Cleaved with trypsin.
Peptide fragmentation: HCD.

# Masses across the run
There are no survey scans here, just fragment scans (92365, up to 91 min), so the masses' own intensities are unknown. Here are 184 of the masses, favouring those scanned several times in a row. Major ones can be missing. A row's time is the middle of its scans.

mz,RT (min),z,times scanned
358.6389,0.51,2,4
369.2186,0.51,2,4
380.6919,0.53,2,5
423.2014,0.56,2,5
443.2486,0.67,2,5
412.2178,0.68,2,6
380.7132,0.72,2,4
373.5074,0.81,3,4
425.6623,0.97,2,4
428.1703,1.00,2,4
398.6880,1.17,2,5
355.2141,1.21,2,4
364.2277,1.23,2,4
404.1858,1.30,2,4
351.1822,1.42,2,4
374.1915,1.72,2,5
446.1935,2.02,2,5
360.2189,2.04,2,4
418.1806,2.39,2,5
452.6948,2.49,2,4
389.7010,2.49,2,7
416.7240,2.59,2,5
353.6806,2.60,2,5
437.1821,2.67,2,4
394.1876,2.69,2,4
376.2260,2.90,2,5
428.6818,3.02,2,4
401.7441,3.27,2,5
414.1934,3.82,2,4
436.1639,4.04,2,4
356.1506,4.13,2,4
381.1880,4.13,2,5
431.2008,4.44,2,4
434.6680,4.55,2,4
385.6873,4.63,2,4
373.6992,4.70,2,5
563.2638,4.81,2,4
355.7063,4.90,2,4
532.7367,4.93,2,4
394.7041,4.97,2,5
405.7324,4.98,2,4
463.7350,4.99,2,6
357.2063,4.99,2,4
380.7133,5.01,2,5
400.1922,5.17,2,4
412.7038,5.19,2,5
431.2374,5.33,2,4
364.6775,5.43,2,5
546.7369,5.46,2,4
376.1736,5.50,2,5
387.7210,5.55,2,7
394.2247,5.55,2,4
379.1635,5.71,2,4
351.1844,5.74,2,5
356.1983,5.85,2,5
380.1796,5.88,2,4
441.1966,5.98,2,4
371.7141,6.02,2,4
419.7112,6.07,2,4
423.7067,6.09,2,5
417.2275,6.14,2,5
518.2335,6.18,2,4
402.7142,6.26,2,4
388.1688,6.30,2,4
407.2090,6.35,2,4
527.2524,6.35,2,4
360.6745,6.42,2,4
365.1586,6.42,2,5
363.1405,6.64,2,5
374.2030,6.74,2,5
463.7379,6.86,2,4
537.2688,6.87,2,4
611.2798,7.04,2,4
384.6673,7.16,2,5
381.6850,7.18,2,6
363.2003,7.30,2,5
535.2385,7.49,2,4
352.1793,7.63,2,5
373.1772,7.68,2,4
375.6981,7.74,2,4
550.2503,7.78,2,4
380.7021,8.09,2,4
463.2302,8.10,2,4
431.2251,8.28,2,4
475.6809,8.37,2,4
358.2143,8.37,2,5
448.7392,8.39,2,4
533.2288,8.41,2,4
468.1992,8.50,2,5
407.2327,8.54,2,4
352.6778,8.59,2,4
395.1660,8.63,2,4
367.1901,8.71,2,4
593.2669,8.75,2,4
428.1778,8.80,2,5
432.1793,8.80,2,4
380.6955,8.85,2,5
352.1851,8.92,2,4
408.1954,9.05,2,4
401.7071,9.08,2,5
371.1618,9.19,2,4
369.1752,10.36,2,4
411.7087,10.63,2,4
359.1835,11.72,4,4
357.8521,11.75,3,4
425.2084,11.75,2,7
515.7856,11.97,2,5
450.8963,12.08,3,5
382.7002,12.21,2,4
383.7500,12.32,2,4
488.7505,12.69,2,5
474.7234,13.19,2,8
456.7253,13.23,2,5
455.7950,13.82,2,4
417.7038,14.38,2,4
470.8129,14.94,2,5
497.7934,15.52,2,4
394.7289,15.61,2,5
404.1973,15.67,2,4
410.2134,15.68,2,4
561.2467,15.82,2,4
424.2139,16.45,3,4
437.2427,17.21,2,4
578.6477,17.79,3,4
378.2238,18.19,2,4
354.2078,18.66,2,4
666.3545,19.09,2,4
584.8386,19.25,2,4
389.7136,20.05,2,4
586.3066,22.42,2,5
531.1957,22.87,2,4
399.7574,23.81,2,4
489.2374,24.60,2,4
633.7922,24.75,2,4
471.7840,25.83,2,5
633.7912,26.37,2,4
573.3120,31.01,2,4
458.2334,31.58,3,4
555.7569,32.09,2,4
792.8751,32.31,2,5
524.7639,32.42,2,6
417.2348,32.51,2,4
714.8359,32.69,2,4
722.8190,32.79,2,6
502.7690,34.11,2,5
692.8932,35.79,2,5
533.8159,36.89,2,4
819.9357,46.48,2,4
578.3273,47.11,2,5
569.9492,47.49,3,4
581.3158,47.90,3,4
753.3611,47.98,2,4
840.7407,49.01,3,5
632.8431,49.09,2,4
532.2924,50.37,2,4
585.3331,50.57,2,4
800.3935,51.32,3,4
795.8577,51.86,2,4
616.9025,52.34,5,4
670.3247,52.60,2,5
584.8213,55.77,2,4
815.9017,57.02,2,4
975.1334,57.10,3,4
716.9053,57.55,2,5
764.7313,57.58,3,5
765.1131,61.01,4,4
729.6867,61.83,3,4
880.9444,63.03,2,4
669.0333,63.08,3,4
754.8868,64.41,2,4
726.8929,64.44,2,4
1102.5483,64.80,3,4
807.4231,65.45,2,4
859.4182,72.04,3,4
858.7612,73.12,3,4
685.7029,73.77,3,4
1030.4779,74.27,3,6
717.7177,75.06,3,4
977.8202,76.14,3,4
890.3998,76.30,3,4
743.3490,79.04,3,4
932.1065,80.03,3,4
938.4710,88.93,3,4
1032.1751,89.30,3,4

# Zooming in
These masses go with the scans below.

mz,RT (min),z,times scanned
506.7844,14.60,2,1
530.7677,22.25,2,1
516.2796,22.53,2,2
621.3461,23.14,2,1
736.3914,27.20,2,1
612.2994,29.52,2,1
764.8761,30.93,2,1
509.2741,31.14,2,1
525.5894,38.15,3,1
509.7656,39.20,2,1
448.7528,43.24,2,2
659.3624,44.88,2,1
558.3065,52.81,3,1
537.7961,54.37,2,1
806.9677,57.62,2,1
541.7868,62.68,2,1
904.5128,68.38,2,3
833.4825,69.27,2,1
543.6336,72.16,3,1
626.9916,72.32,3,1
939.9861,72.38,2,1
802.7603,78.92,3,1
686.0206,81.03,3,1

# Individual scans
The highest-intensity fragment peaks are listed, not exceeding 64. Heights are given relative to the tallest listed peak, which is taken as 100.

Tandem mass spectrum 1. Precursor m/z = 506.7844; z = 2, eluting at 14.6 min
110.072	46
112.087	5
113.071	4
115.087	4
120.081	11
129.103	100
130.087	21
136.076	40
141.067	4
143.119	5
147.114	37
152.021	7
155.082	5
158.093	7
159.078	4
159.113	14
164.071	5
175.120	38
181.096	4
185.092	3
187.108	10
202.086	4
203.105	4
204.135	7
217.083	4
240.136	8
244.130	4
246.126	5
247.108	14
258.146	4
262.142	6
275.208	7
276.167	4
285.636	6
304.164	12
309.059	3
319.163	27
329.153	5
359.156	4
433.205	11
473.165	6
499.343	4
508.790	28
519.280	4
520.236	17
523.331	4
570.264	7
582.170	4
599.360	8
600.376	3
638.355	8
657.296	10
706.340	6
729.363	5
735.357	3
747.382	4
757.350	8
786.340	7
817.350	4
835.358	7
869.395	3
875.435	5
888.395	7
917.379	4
Peaks accounted for: none
Match: not identified

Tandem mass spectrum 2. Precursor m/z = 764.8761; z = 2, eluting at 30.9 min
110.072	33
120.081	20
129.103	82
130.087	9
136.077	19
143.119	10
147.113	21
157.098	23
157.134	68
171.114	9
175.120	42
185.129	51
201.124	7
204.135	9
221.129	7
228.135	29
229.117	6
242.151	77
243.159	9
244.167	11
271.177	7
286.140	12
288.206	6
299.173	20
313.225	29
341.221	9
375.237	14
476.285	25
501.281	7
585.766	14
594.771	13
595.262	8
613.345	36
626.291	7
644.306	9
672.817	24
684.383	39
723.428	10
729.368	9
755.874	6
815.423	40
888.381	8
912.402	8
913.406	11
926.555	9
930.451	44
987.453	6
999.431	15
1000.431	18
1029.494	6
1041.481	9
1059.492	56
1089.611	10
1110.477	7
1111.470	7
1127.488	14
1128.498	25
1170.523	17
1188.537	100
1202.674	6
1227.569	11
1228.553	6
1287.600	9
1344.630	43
Peaks accounted for: 175.120 y1 +R, 288.206 y2 +I, 375.237 y3 +S, 476.285 y4 +T, 613.345 y5 +H, 684.383 y6 +A, 815.423 y7 +M, 930.451 y8 +D, 1059.492 y9 +E, 1188.537 y10 +E, 594.771 y10 2+, 1287.600 y11 +V, 644.306 y11 2+, 1344.630 y12 +G, 672.817 y12 2+, 185.129 b2 +AL, 242.151 b3 +G, 341.221 b4 +V, 271.177 y2-NH3, 1041.481 y9-H2O, 1170.523 y10-H2O, 585.766 y10-H2O 2+, 157.134 a2, 313.225 a4, 755.874 prec-H2O 2+, 129.103 int. GV-CO, 143.119 int. LG-CO, 157.098 int. GV, 171.114 int. LG, 201.124 int. SI, 286.140 int. GVE, 110.072 imm(H)
Match: ALGVEEDMAHTSIR (prob. 99%)

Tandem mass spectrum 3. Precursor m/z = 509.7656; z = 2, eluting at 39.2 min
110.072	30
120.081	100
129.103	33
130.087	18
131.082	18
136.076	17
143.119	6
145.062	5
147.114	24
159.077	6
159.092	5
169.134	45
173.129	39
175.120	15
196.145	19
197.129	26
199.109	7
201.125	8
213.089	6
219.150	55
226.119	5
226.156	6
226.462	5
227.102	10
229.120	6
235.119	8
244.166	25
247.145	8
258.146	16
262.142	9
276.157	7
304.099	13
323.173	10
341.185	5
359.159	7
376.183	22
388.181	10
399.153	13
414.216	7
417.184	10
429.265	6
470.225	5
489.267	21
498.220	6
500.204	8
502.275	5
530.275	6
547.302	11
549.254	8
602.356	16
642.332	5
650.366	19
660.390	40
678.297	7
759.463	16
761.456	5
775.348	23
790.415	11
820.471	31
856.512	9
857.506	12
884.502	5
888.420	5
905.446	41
Peaks accounted for: 147.114 y1 +K, 262.142 y2 +D, 376.183 y3 +N, 489.267 y4 +L, 602.356 y5 +L, 790.415 y7 +GM, 905.446 y8 +N(deam), 229.120 b2 +LN(deam), 417.184 b4 +GM, 530.275 b5 +L, 129.103 y1-H2O, 130.087 y1-NH3, 359.159 y3-NH3, 888.420 y8-NH3, 201.125 a2, 258.146 a3, 502.275 a5, 304.099 int. N(deam)GM
Match: LN(deam)GMLLNDK (prob. 75%); else LN(deam)GMLINDK (prob. 25%)

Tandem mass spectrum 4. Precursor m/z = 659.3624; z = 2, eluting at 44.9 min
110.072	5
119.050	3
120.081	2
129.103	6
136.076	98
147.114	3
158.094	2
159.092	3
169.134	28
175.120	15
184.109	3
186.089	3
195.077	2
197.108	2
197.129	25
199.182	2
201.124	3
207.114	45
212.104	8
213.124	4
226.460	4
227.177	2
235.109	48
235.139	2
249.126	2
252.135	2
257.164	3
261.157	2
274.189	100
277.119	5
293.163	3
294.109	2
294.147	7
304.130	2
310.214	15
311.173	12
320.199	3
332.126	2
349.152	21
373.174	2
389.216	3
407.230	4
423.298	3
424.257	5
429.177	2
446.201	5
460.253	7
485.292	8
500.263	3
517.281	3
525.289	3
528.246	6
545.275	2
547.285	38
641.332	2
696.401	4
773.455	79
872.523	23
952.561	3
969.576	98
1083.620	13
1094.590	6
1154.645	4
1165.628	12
Peaks accounted for: 175.120 y1 +R, 274.189 y2 +V, 389.216 y3 +D, 460.253 y4 +A, 547.285 y5 +S, 773.455 y7 +LL, 872.523 y8 +V, 969.576 y9 +P, 485.292 y9 2+, 1083.620 y10 +N, 235.109 b2 +YA, 349.152 b3 +N, 446.201 b4 +P, 545.275 b5 +V, 158.094 y1-NH3, 257.164 y2-NH3, 332.126 b3-NH3, 429.177 b4-NH3, 528.246 b5-NH3, 641.332 b6-NH3, 207.114 a2, 517.281 a5, 169.134 int. PV-CO, 184.109 int. NP-CO, 186.089 int. AN, 197.129 int. PV, 199.182 int. LL-CO, 201.124 int. LS, 212.104 int. NP, 227.177 int. LL, 310.214 int. PVL, 311.173 int. NPV, 373.174 int. SADV, 423.298 int. PVLL, 424.257 int. NPVL, 136.076 imm(Y)
Match: YANPVLLSADVR (prob. 99%)

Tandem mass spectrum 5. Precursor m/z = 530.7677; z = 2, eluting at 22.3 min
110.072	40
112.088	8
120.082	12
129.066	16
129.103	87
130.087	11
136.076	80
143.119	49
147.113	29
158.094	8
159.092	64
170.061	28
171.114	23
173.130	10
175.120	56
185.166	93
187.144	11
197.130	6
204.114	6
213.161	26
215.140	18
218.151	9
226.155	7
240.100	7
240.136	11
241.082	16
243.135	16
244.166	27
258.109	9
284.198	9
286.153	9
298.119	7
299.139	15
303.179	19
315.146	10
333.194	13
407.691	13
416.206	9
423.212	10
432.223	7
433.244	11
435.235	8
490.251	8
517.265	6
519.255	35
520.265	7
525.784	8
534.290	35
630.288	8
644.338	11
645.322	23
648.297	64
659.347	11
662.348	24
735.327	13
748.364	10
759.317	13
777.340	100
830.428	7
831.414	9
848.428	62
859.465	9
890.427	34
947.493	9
Peaks accounted for: 175.120 y1 +R, 303.179 y3 +GA, 432.223 y4 +E, 519.255 y5 +S, 648.297 y6 +E, 777.340 y7 +E, 890.427 y8 +I, 171.114 b2 +GL, 284.198 b3 +I, 158.094 y1-NH3, 286.153 y3-NH3, 630.288 y6-H2O, 143.119 a2, 240.100 int. EGA-H2O, 258.109 int. EGA, 112.088 imm(R-NH3)
Match: GLIEESEGAR (prob. 99%)

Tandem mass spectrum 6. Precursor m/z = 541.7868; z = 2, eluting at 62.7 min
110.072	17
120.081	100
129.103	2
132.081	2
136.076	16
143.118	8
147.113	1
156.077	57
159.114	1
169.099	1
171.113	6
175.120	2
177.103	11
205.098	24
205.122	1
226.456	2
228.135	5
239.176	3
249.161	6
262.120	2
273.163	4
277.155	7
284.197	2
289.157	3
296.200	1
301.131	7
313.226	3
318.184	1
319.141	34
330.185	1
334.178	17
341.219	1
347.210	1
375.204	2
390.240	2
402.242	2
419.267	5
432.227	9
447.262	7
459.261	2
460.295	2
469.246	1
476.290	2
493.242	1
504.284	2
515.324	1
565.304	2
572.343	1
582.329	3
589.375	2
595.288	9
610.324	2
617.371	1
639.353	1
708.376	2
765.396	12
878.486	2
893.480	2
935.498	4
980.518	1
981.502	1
Peaks accounted for: 156.077 y1 +H, 319.141 y2 +Y, 432.227 y3 +L, 595.288 y4 +Y, 708.376 y5 +L, 765.396 y6 +G, 878.486 y7 +L, 935.498 y8 +G, 205.098 b2 +FG, 318.184 b3 +L, 375.204 b4 +G, 301.131 y2-H2O, 177.103 a2, 347.210 a4, 143.118 int. GL-CO, 171.113 int. GL, 228.135 int. GLG, 249.161 int. LY-CO, 277.155 int. LY, 284.197 int. LGL, 334.178 int. GLY, 341.219 int. GLGL, 390.240 int. LYL, 447.262 int. LGLY, 110.072 imm(H), 120.081 imm(F), 136.076 imm(Y)
Match: FGLGLYLYH (prob. 99%)

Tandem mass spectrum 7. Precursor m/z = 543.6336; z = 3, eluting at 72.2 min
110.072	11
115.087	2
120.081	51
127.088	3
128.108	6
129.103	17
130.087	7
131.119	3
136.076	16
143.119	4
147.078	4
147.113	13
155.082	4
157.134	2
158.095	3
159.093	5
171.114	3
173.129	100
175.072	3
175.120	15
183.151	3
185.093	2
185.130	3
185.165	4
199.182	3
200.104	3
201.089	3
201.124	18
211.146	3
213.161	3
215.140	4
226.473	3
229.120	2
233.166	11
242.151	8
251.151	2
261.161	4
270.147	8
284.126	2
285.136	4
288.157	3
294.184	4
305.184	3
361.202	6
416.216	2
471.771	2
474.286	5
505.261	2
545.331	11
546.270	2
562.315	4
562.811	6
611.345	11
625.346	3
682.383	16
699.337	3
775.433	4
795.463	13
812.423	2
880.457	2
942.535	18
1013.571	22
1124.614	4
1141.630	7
Peaks accounted for: 175.120 y1 +R, 361.202 y2 +W, 474.286 y3 +L, 611.345 y4 +H, 682.383 y5 +A, 795.463 y6 +L, 942.535 y7 +F, 471.771 y7 2+, 1013.571 y8 +A, 1141.630 y9 +Q, 201.124 b2 +SI, 288.157 b3 +S, 158.095 y1-NH3, 1124.614 y9-NH3, 562.811 y9-NH3 2+, 270.147 b3-H2O, 173.129 a2, 147.078 int. SS-CO, 157.134 int. LA-CO, 175.072 int. SS, 185.130 int. LA, 200.104 int. QA, 233.166 int. FL-CO, 242.151 int. LQ, 251.151 int. HL, 261.161 int. FL, 416.216 int. SSLQ, 110.072 imm(H), 120.081 imm(F), 159.093 imm(W)
Match: SISSLQAFLAHLWR (prob. 99%)

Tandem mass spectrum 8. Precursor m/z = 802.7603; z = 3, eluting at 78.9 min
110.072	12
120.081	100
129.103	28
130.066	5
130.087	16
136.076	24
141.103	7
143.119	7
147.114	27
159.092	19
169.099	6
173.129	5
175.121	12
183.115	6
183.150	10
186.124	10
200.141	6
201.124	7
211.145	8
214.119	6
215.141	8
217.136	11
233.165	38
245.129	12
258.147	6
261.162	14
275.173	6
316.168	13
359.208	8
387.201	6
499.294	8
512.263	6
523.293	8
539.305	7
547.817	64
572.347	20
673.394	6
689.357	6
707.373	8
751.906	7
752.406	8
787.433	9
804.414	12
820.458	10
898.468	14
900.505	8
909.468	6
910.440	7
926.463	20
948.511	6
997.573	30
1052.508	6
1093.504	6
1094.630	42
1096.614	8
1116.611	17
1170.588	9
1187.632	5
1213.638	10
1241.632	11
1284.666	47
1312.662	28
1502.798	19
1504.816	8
Peaks accounted for: 147.114 y1 +K, 275.173 y2 +Q, 572.347 y5 +PSL, 673.394 y6 +T, 787.433 y7 +N, 997.573 y9 +PL, 499.294 y9 2+, 1094.630 y10 +P, 547.817 y10 2+, 261.162 b2 +FL, 926.463 b8, 1170.588 b10 +PF, 1241.632 b11 +A, 1312.662 b12 +A, 129.103 y1-H2O, 130.087 y1-NH3, 258.147 y2-NH3, 539.305 y10-NH3 2+, 233.165 a2, 898.468 a8, 1213.638 a11, 1284.666 a12, 141.103 int. AP-CO, 169.099 int. AP, 173.129 int. LS-CO, 183.115 int. LS-H2O, 183.150 int. IP-CO, 201.124 int. LS, 211.145 int. IP, 217.136 int. PF-CO, 245.129 int. PF, 316.168 int. PFA, 523.293 int. PPLNT, 120.081 imm(F)
Match: FLDTNLSIPFAAPPLNTPSLQK with a sodium ion in place of a proton (+21.982 Da); the site is not settled (prob. 90%)

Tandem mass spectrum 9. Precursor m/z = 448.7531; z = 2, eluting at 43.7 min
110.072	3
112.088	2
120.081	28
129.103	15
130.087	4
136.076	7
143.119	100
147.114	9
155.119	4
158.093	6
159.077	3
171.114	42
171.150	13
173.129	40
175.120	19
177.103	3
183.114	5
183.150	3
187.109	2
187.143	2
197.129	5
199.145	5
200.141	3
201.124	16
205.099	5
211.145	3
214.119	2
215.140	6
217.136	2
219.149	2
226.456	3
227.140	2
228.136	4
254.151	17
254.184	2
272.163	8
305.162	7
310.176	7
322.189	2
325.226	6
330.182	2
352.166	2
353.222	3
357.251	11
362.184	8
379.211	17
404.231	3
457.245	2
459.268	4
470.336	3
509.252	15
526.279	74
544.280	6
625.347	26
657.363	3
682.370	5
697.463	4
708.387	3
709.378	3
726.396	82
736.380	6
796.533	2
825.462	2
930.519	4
Peaks accounted for: 175.120 y1 +R, 322.189 y2 +F, 379.211 y3 +G, 526.279 y4 +F, 625.347 y5 +V, 726.396 y6 +T, 825.462 y7 +V, 171.114 b2 +AV, 272.163 b3 +T, 158.093 y1-NH3, 305.162 y2-NH3, 362.184 y3-NH3, 509.252 y4-NH3, 708.387 y6-H2O, 404.231 y7-H2O 2+, 254.151 b3-H2O, 353.222 b4-H2O, 143.119 a2, 173.129 int. VT-CO, 177.103 int. FG-CO, 183.114 int. VT-H2O, 201.124 int. VT, 205.099 int. FG, 352.166 int. FGF, 112.088 imm(R-NH3), 120.081 imm(F)
Match: AVTVFGFR (prob. 99%)

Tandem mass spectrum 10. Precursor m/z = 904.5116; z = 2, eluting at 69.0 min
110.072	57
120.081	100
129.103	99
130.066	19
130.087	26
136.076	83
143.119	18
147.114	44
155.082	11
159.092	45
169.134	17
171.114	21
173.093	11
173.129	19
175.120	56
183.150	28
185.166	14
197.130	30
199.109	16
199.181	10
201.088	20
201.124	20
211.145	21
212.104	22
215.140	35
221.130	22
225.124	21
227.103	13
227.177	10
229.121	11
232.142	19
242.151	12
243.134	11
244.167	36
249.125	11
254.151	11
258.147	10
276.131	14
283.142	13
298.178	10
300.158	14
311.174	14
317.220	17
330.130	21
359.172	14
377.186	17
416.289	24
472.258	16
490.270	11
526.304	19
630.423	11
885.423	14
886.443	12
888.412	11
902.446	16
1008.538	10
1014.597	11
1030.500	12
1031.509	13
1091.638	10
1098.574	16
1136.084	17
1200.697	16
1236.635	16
Peaks accounted for: 147.114 y1 +K, 1014.597 y9, 1200.697 y11 +SV, 197.130 b2 +VP, 298.178 b3 +T, 1008.538 b10, 129.103 y1-H2O, 130.087 y1-NH3, 258.147 y2-H2O, 169.134 a2
Match: VPTPNVSVVDLVVNVEK (prob. 90%)

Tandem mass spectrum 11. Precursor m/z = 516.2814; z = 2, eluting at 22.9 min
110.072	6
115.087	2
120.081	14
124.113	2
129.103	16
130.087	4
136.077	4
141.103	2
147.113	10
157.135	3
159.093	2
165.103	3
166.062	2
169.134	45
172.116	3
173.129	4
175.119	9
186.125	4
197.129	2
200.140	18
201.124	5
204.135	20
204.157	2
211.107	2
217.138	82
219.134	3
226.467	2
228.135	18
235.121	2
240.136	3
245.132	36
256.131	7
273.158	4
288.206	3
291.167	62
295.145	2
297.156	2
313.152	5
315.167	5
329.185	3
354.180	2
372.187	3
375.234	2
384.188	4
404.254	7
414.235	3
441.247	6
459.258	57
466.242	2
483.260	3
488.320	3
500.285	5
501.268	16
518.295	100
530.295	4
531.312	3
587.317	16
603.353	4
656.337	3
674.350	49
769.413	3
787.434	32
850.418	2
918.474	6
Peaks accounted for: 147.113 y1 +K, 204.135 y2 +G, 291.167 y3 +S, 459.258 y5 +PA, 530.295 y6 +A, 587.317 y7 +G, 674.350 y8 +S, 787.434 y9 +I, 918.474 y10 +M, 245.132 b2 +IM, 129.103 y1-H2O, 130.087 y1-NH3, 186.125 y2-H2O, 273.158 y3-H2O, 441.247 y5-H2O, 656.337 y8-H2O, 217.138 a2, 173.129 int. IS-CO, 201.124 int. IS, 240.136 int. APA, 256.131 int. PAS, 297.156 int. GAPA, 313.152 int. SGAP, 329.185 int. ISGA
Match: IMISGAPASGK (prob. 99%)

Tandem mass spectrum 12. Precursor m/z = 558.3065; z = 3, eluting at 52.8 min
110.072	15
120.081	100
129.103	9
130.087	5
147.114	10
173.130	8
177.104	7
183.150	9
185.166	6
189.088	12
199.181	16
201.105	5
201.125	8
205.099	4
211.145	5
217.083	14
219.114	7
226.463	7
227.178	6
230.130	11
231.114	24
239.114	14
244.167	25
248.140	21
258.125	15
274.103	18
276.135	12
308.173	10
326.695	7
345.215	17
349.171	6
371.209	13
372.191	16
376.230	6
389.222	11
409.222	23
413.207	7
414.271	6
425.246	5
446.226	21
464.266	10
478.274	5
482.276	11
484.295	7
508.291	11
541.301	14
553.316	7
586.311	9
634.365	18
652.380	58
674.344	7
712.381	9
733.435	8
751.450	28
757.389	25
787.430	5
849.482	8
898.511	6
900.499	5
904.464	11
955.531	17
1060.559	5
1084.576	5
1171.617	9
Peaks accounted for: 147.114 y1 +K, 244.167 y2 +P, 345.215 y3 +T, 482.276 y4 +H, 652.380 y6 +GI, 326.695 y6 2+, 751.450 y7 +V, 376.230 y7 2+, 898.511 y8 +F, 478.274 y9 2+ +G, 1084.576 y10 +E, 1171.617 y11 +S, 586.311 y11 2+, 276.135 b2 +QF, 389.222 b3 +L, 129.103 y1-H2O, 130.087 y1-NH3, 464.266 y4-H2O, 634.365 y6-H2O, 733.435 y7-H2O, 258.125 b2-H2O, 371.209 b3-H2O, 372.191 b3-NH3, 484.295 b4-H2O, 757.389 b7-H2O, 904.464 b8-H2O, 1060.559 b10-H2O, 248.140 a2, 173.130 int. LS-CO, 177.104 int. GF-CO, 189.088 int. SE-CO, 199.181 int. LL-CO, 201.125 int. LS, 205.099 int. GF, 217.083 int. SE, 227.178 int. LL, 239.114 int. HT, 274.103 int. SEG, 308.173 int. GIH, 409.222 int. GIHT, 110.072 imm(H), 120.081 imm(F)
Match: QFLLSEGFVGIHTPK (prob. 99%)

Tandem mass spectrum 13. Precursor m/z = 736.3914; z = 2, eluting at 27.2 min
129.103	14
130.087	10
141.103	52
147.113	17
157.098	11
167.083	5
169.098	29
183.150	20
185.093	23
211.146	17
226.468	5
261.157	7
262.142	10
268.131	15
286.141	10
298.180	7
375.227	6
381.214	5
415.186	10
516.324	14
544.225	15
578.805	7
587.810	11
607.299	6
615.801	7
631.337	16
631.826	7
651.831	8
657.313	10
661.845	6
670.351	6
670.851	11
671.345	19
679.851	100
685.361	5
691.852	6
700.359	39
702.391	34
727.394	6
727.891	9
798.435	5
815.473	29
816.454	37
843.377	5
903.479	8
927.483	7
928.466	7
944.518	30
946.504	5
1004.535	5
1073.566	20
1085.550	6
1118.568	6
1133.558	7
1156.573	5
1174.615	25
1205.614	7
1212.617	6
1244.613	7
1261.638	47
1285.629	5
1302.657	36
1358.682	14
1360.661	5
Peaks accounted for: 147.113 y1 +K, 261.157 y2 +N, 516.324 y4 +RV, 702.391 y6 +AD, 815.473 y7 +I, 944.518 y8 +E, 1073.566 y9 +E, 1174.615 y10 +T, 587.810 y10 2+, 1261.638 y11 +S, 1358.682 y12 +P, 679.851 y12 2+, 211.146 b2 +IP, 298.180 b3 +S, 657.313 b6 +TEE, 129.103 y1-H2O, 130.087 y1-NH3, 685.361 y6-NH3, 798.435 y7-NH3, 927.483 y8-NH3, 578.805 y10-H2O 2+, 1244.613 y11-NH3, 670.851 y12-H2O 2+, 671.345 y12-NH3 2+, 381.214 b4-H2O, 183.150 a2, 727.394 prec-H2O 2+, 727.891 prec-NH3 2+, 157.098 int. PS-CO, 167.083 int. PS-H2O, 185.093 int. PS, 268.131 int. PST-H2O, 286.141 int. PST, 415.186 int. PSTE, 544.225 int. PSTEE
Match: IPSTEEIADRVNK (prob. 99%)

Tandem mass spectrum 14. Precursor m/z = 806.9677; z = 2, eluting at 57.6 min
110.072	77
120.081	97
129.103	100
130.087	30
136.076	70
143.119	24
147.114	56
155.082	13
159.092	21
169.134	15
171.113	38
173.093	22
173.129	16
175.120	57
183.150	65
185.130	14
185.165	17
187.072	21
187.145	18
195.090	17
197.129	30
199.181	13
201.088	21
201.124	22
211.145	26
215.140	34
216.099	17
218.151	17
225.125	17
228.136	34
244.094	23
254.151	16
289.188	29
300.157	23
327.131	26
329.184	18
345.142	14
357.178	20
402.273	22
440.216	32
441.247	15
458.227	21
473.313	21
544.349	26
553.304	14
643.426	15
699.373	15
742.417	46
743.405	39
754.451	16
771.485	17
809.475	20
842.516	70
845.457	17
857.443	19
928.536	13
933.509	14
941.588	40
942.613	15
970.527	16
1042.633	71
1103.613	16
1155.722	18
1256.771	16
Peaks accounted for: 147.114 y1 +K, 218.151 y2 +A, 289.188 y3 +A, 402.273 y4 +I, 473.313 y5 +A, 544.349 y6 +A, 643.426 y7 +V, 771.485 y8 +Q, 842.516 y9 +A, 941.588 y10 +V, 1042.633 y11 +T, 1155.722 y12 +L, 1256.771 y13 +T, 171.113 b2 +LG, 228.136 b3 +G, 357.178 b4 +E, 458.227 b5 +T, 970.527 b10, 129.103 y1-H2O, 130.087 y1-NH3, 201.124 y2-NH3, 754.451 y8-NH3, 440.216 b5-H2O, 553.304 b6-H2O, 143.119 a2, 329.184 a4, 244.094 int. GGE, 345.142 int. GGET
Match: LGGETLTVAQVAAIAAK (prob. 99%)

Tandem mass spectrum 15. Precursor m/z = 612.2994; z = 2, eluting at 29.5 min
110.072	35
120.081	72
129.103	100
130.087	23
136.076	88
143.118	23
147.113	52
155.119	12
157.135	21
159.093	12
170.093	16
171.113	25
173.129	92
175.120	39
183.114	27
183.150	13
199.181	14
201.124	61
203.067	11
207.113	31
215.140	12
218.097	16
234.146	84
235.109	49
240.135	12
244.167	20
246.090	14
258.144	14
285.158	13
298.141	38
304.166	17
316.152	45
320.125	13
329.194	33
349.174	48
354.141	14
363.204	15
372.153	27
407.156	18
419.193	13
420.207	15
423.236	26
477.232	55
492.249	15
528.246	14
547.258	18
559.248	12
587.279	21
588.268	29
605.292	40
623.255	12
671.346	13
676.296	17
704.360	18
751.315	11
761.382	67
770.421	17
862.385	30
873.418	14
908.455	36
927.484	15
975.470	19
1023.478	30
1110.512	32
Peaks accounted for: 147.113 y1 +K, 234.146 y2 +S, 349.174 y3 +D, 420.207 y4 +A, 477.232 y5 +G, 605.292 y6 +Q, 704.360 y7 +V, 761.382 y8 +G, 908.455 y9 +F, 1023.478 y10 +D, 1110.512 y11 +S, 201.124 b2 +LS, 316.152 b3 +D, 129.103 y1-H2O, 130.087 y1-NH3, 587.279 y6-H2O, 588.268 y6-NH3, 183.114 b2-H2O, 298.141 b3-H2O, 173.129 a2, 203.067 int. SD, 285.158 int. GVQ, 304.166 int. FGV, 320.125 int. DFG, 372.153 int. QGAD, 407.156 int. SDFG, 419.193 int. DFGV, 120.081 imm(F)
Match: LSDFGVQGADSK (prob. 99%)

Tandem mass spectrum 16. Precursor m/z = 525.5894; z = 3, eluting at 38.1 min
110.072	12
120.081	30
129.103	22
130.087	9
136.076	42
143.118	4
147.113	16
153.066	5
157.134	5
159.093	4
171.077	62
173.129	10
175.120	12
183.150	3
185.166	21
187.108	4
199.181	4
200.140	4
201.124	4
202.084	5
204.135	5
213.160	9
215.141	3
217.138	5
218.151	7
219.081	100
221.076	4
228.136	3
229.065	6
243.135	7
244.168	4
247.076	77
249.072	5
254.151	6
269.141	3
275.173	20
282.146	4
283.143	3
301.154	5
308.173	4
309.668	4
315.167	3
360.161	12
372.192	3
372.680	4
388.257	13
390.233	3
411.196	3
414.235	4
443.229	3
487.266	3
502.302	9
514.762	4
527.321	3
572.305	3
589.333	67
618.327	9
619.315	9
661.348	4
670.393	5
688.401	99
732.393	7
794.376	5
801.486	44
Peaks accounted for: 147.113 y1 +K, 204.135 y2 +G, 390.233 y4 +SV, 618.327 y6 +PM, 309.668 y6 2+, 308.173 b3 +GLH, 794.376 b7, 129.103 y1-H2O, 130.087 y1-NH3, 187.108 y2-NH3, 301.154 y6-NH3 2+, 143.118 a2, 110.072 imm(H), 136.076 imm(Y)
Match: GLHLEDEYPMSVGK (prob. 90%)

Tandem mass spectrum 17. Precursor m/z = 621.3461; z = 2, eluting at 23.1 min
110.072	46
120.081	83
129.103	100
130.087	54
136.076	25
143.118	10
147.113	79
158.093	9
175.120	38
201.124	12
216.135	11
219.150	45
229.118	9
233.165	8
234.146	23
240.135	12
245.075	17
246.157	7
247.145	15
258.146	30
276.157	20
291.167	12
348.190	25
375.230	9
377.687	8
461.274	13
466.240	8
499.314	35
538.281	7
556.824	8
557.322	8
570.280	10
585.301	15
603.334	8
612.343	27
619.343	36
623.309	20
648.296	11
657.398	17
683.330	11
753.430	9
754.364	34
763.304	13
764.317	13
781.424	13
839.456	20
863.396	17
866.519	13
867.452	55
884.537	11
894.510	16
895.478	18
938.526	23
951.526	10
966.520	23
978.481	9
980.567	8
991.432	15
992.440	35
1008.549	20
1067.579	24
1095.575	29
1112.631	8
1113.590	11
Peaks accounted for: 147.113 y1 +K, 234.146 y2 +S, 291.167 y3 +G, 348.190 y4 +G, 461.274 y5 +L, 657.398 y7 +PV, 884.537 y9 +AR, 499.314 y10 2+ +L, 556.824 y11 2+ +D, 245.075 b2 +ED, 585.301 b5 +LAR, 781.424 b7 +PV, 894.510 b8 +L, 951.526 b9 +G, 1008.549 b10 +G, 1095.575 b11 +S, 129.103 y1-H2O, 130.087 y1-NH3, 216.135 y2-H2O, 866.519 y9-H2O, 753.430 a7, 612.343 prec-H2O 2+, 557.322 y11 2+ iso1
Match: EDLARPVLGGSK (prob. 99%)
Probably mixed in: RPENWALVEK, 2+, precursor 621.33. Ions: 276.157 y2, 683.330 b5, 754.364 b6, 867.452 b7, 966.520 b8

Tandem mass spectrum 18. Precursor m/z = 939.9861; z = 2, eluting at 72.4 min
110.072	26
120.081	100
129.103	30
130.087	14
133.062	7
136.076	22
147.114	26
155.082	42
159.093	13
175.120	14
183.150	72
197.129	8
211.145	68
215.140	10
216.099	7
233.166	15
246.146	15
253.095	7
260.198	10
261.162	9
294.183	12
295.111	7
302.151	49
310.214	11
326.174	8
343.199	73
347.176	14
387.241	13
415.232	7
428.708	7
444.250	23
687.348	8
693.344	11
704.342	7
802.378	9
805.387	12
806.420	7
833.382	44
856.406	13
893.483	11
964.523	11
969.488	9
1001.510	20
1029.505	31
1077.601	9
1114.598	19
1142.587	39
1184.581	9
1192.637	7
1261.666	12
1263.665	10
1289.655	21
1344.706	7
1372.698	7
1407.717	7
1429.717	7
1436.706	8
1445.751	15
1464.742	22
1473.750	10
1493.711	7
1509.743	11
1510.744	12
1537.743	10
Peaks accounted for: 147.114 y1 +K, 260.198 y2 +L, 893.483 y8, 964.523 y9 +A, 1077.601 y10 +L, 1192.637 y11 +D, 1263.665 y12 +A, 1407.717 y14 +GS, 1464.742 y15 +G, 155.082 b2 +PG, 302.151 b3 +F, 415.232 b4 +L, 687.348 b8, 802.378 b9 +D, 129.103 y1-H2O, 130.087 y1-NH3, 387.241 a4, 216.099 int. GSA, 120.081 imm(F)
Match: PGFLGGSADLASSNMTLLK (prob. 99%)

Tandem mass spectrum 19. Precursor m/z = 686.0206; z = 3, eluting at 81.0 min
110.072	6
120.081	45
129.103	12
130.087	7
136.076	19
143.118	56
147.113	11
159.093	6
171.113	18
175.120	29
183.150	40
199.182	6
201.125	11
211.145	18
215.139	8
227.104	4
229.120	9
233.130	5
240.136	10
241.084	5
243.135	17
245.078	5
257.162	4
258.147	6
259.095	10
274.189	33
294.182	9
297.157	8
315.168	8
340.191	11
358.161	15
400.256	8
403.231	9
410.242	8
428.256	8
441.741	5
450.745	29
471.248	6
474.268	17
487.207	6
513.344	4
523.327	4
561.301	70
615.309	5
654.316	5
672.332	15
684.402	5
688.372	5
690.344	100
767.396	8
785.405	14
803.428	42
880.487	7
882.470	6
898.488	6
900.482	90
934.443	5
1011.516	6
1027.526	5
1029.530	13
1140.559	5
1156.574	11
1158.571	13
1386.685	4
Peaks accounted for: 175.120 y1 +R, 274.189 y2 +V, 403.231 y3 +E, 474.268 y4 +A, 561.301 y5 +S, 690.344 y6 +E, 803.428 y7 +L, 900.482 y8 +P, 450.745 y8 2+, 1029.530 y9 +E, 1158.571 y10 +E, 1386.685 y12 +DL, 171.113 b2 +GI, 315.168 b4 +GS, 428.256 b5 +L, 785.405 b8 +IED, 898.488 b9 +L, 1027.526 b10 +E, 1156.574 b11 +E, 257.162 y2-NH3, 672.332 y6-H2O, 882.470 y8-H2O, 441.741 y8-H2O 2+, 1011.516 y9-H2O, 1140.559 y10-H2O, 297.157 b4-H2O, 410.242 b5-H2O, 523.327 b6-H2O, 767.396 b8-H2O, 880.487 b9-H2O, 143.118 a2, 400.256 a5, 183.150 int. PL-CO, 201.125 int. SL, 211.145 int. PL, 215.139 int. IE-CO, 227.104 int. EP, 229.120 int. DL, 240.136 int. IGS-H2O, 241.084 int. EE-H2O, 243.135 int. IE, 245.078 int. ED, 258.147 int. IGS, 259.095 int. EE, 358.161 int. IED, 471.248 int. LIED, 487.207 int. EDLE
Match: GIGSLIEDLEEPLESAEVR (prob. 99%)

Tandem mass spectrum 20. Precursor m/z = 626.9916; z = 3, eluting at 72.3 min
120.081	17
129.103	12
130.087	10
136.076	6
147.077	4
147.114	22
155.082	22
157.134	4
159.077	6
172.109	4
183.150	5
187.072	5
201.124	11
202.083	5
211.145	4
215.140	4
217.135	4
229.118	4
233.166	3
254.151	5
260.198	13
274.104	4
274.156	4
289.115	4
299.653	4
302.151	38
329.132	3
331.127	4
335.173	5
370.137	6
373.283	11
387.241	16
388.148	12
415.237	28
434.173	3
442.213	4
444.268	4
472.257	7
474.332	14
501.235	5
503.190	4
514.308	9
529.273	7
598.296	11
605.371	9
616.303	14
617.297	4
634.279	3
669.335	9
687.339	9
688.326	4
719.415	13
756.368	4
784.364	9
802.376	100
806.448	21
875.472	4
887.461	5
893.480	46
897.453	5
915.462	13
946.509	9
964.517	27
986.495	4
Same neutral mass as scan 18, at another charge and at about the same time. Shared peaks include that scan's b2, b3, b4, b9, y1, y2, y8 and y9.
Peaks accounted for: 147.114 y1 +K, 260.198 y2 +L, 373.283 y3 +L, 474.332 y4 +T, 605.371 y5 +M, 719.415 y6 +N, 806.448 y7 +S, 893.480 y8 +S, 964.517 y9 +A, 155.082 b2 +PG, 302.151 b3 +F, 415.237 b4 +L, 472.257 b5 +G, 802.376 b9, 915.462 b10 +L, 986.495 b11 +A, 129.103 y1-H2O, 130.087 y1-NH3, 875.472 y8-H2O, 946.509 y9-H2O, 598.296 b7-H2O, 669.335 b8-H2O, 784.364 b9-H2O, 897.453 b10-H2O, 274.156 a3, 387.241 a4, 887.461 a10, 159.077 int. SA, 187.072 int. AD, 201.124 int. DL-CO, 202.083 int. SN, 215.140 int. TL, 229.118 int. DL, 274.104 int. SAD, 289.115 int. SSN, 331.127 int. GSAD, 434.173 int. SNMT, 120.081 imm(F)
Match: PGFLGGSADLASSNMTLLK (prob. 99%)

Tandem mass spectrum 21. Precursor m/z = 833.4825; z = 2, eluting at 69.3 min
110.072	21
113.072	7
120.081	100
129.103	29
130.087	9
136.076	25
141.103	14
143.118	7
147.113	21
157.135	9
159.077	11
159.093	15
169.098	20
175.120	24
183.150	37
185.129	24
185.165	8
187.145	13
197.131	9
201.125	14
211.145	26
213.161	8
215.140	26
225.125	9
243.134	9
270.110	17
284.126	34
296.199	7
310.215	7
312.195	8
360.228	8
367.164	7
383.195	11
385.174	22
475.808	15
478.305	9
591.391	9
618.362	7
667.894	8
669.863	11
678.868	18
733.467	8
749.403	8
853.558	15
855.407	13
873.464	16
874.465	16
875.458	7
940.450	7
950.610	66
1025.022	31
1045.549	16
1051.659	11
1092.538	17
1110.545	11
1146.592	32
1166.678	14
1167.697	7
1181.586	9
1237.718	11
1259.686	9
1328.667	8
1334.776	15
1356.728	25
Peaks accounted for: 147.113 y1 +K, 360.228 y4 +AAA, 853.558 y9, 950.610 y10 +P, 475.808 y10 2+, 1051.659 y11 +T, 1166.678 y12 +D, 1237.718 y13 +A, 1334.776 y14 +P, 667.894 y14 2+, 185.129 b2 +LA, 129.103 y1-H2O, 130.087 y1-NH3, 201.125 y2-NH3, 157.135 a2, 284.126 int. PAD, 385.174 int. PADT, 478.305 int. PPLAV, 591.391 int. PPLAVI, 120.081 imm(F)
Match: LAFPADTPPLAVIAAAK (prob. 99%)

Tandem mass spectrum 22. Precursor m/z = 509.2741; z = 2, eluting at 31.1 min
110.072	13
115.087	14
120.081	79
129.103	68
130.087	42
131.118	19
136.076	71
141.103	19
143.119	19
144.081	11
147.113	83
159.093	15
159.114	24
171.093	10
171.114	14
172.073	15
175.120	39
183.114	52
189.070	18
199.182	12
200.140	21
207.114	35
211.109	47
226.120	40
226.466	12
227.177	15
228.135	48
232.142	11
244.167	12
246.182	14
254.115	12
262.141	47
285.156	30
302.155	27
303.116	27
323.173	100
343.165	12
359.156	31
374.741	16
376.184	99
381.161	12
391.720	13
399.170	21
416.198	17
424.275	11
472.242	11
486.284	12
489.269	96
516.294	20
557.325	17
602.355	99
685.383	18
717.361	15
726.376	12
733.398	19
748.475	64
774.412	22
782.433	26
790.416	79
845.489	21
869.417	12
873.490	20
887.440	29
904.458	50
Peaks accounted for: 147.113 y1 +K, 262.141 y2 +D, 376.184 y3 +N, 489.269 y4 +L, 602.355 y5 +L, 733.398 y6 +M, 790.416 y7 +G, 904.458 y8 +N, 228.135 b2 +LN, 285.156 b3 +G, 416.198 b4 +M, 129.103 y1-H2O, 130.087 y1-NH3, 359.156 y3-NH3, 472.242 y4-NH3, 887.440 y8-NH3, 211.109 b2-NH3, 399.170 b4-NH3, 200.140 a2, 172.073 int. NG, 189.070 int. GM, 199.182 int. LL-CO, 227.177 int. LL, 302.155 int. GML, 303.116 int. NGM, 343.165 int. LND
Match: LNGMLLNDK (prob. 70%); else LNGMLINDK (prob. 30%)

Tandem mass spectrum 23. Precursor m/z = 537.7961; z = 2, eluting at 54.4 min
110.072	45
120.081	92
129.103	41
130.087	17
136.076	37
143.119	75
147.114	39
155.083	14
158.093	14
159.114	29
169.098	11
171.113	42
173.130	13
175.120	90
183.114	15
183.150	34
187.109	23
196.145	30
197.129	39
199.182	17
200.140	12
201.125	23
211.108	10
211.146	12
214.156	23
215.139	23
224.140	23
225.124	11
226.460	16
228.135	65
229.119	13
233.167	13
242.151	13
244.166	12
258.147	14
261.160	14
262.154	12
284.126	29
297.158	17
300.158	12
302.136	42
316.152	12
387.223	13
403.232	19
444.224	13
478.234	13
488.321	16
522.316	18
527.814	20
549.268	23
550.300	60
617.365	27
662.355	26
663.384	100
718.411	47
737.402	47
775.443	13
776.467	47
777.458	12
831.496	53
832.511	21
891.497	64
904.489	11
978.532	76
Peaks accounted for: 147.114 y1 +K, 478.234 y4 +AME, 549.268 y5 +A, 662.355 y6 +L, 775.443 y7 +I, 904.489 y8 +E, 171.113 b2 +GL, 300.158 b3 +E, 129.103 y1-H2O, 130.087 y1-NH3, 258.147 y2-H2O, 143.119 a2
Match: GLEILAAMEK (prob. 99%)

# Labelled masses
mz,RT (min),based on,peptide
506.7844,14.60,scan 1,unknown
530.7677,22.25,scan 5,GLIEESEGAR
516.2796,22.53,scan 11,IMISGAPASGK
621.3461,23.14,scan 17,EDLARPVLGGSK
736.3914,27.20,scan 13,IPSTEEIADRVNK
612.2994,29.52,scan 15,LSDFGVQGADSK
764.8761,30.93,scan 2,ALGVEEDMAHTSIR
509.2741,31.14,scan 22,LNGMLLNDK (I or L uncertain)
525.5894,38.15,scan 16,GLHLEDEYPMSVGK
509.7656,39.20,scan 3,LN(deam)GMLLNDK (I or L uncertain)
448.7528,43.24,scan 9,AVTVFGFR
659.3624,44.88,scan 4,YANPVLLSADVR
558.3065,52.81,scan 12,QFLLSEGFVGIHTPK
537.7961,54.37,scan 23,GLEILAAMEK
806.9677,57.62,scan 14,LGGETLTVAQVAAIAAK
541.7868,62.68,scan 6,FGLGLYLYH
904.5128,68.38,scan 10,VPTPNVSVVDLVVNVEK
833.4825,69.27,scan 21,LAFPADTPPLAVIAAAK
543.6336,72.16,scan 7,SISSLQAFLAHLWR
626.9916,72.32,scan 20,PGFLGGSADLASSNMTLLK
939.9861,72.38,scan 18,PGFLGGSADLASSNMTLLK
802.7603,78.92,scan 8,FLDTNLSIPFAAPPLNTPSLQK with a sodium ion in place of a proton (+21.982 Da); the site is not settled
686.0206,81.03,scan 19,GIGSLIEDLEEPLESAEVR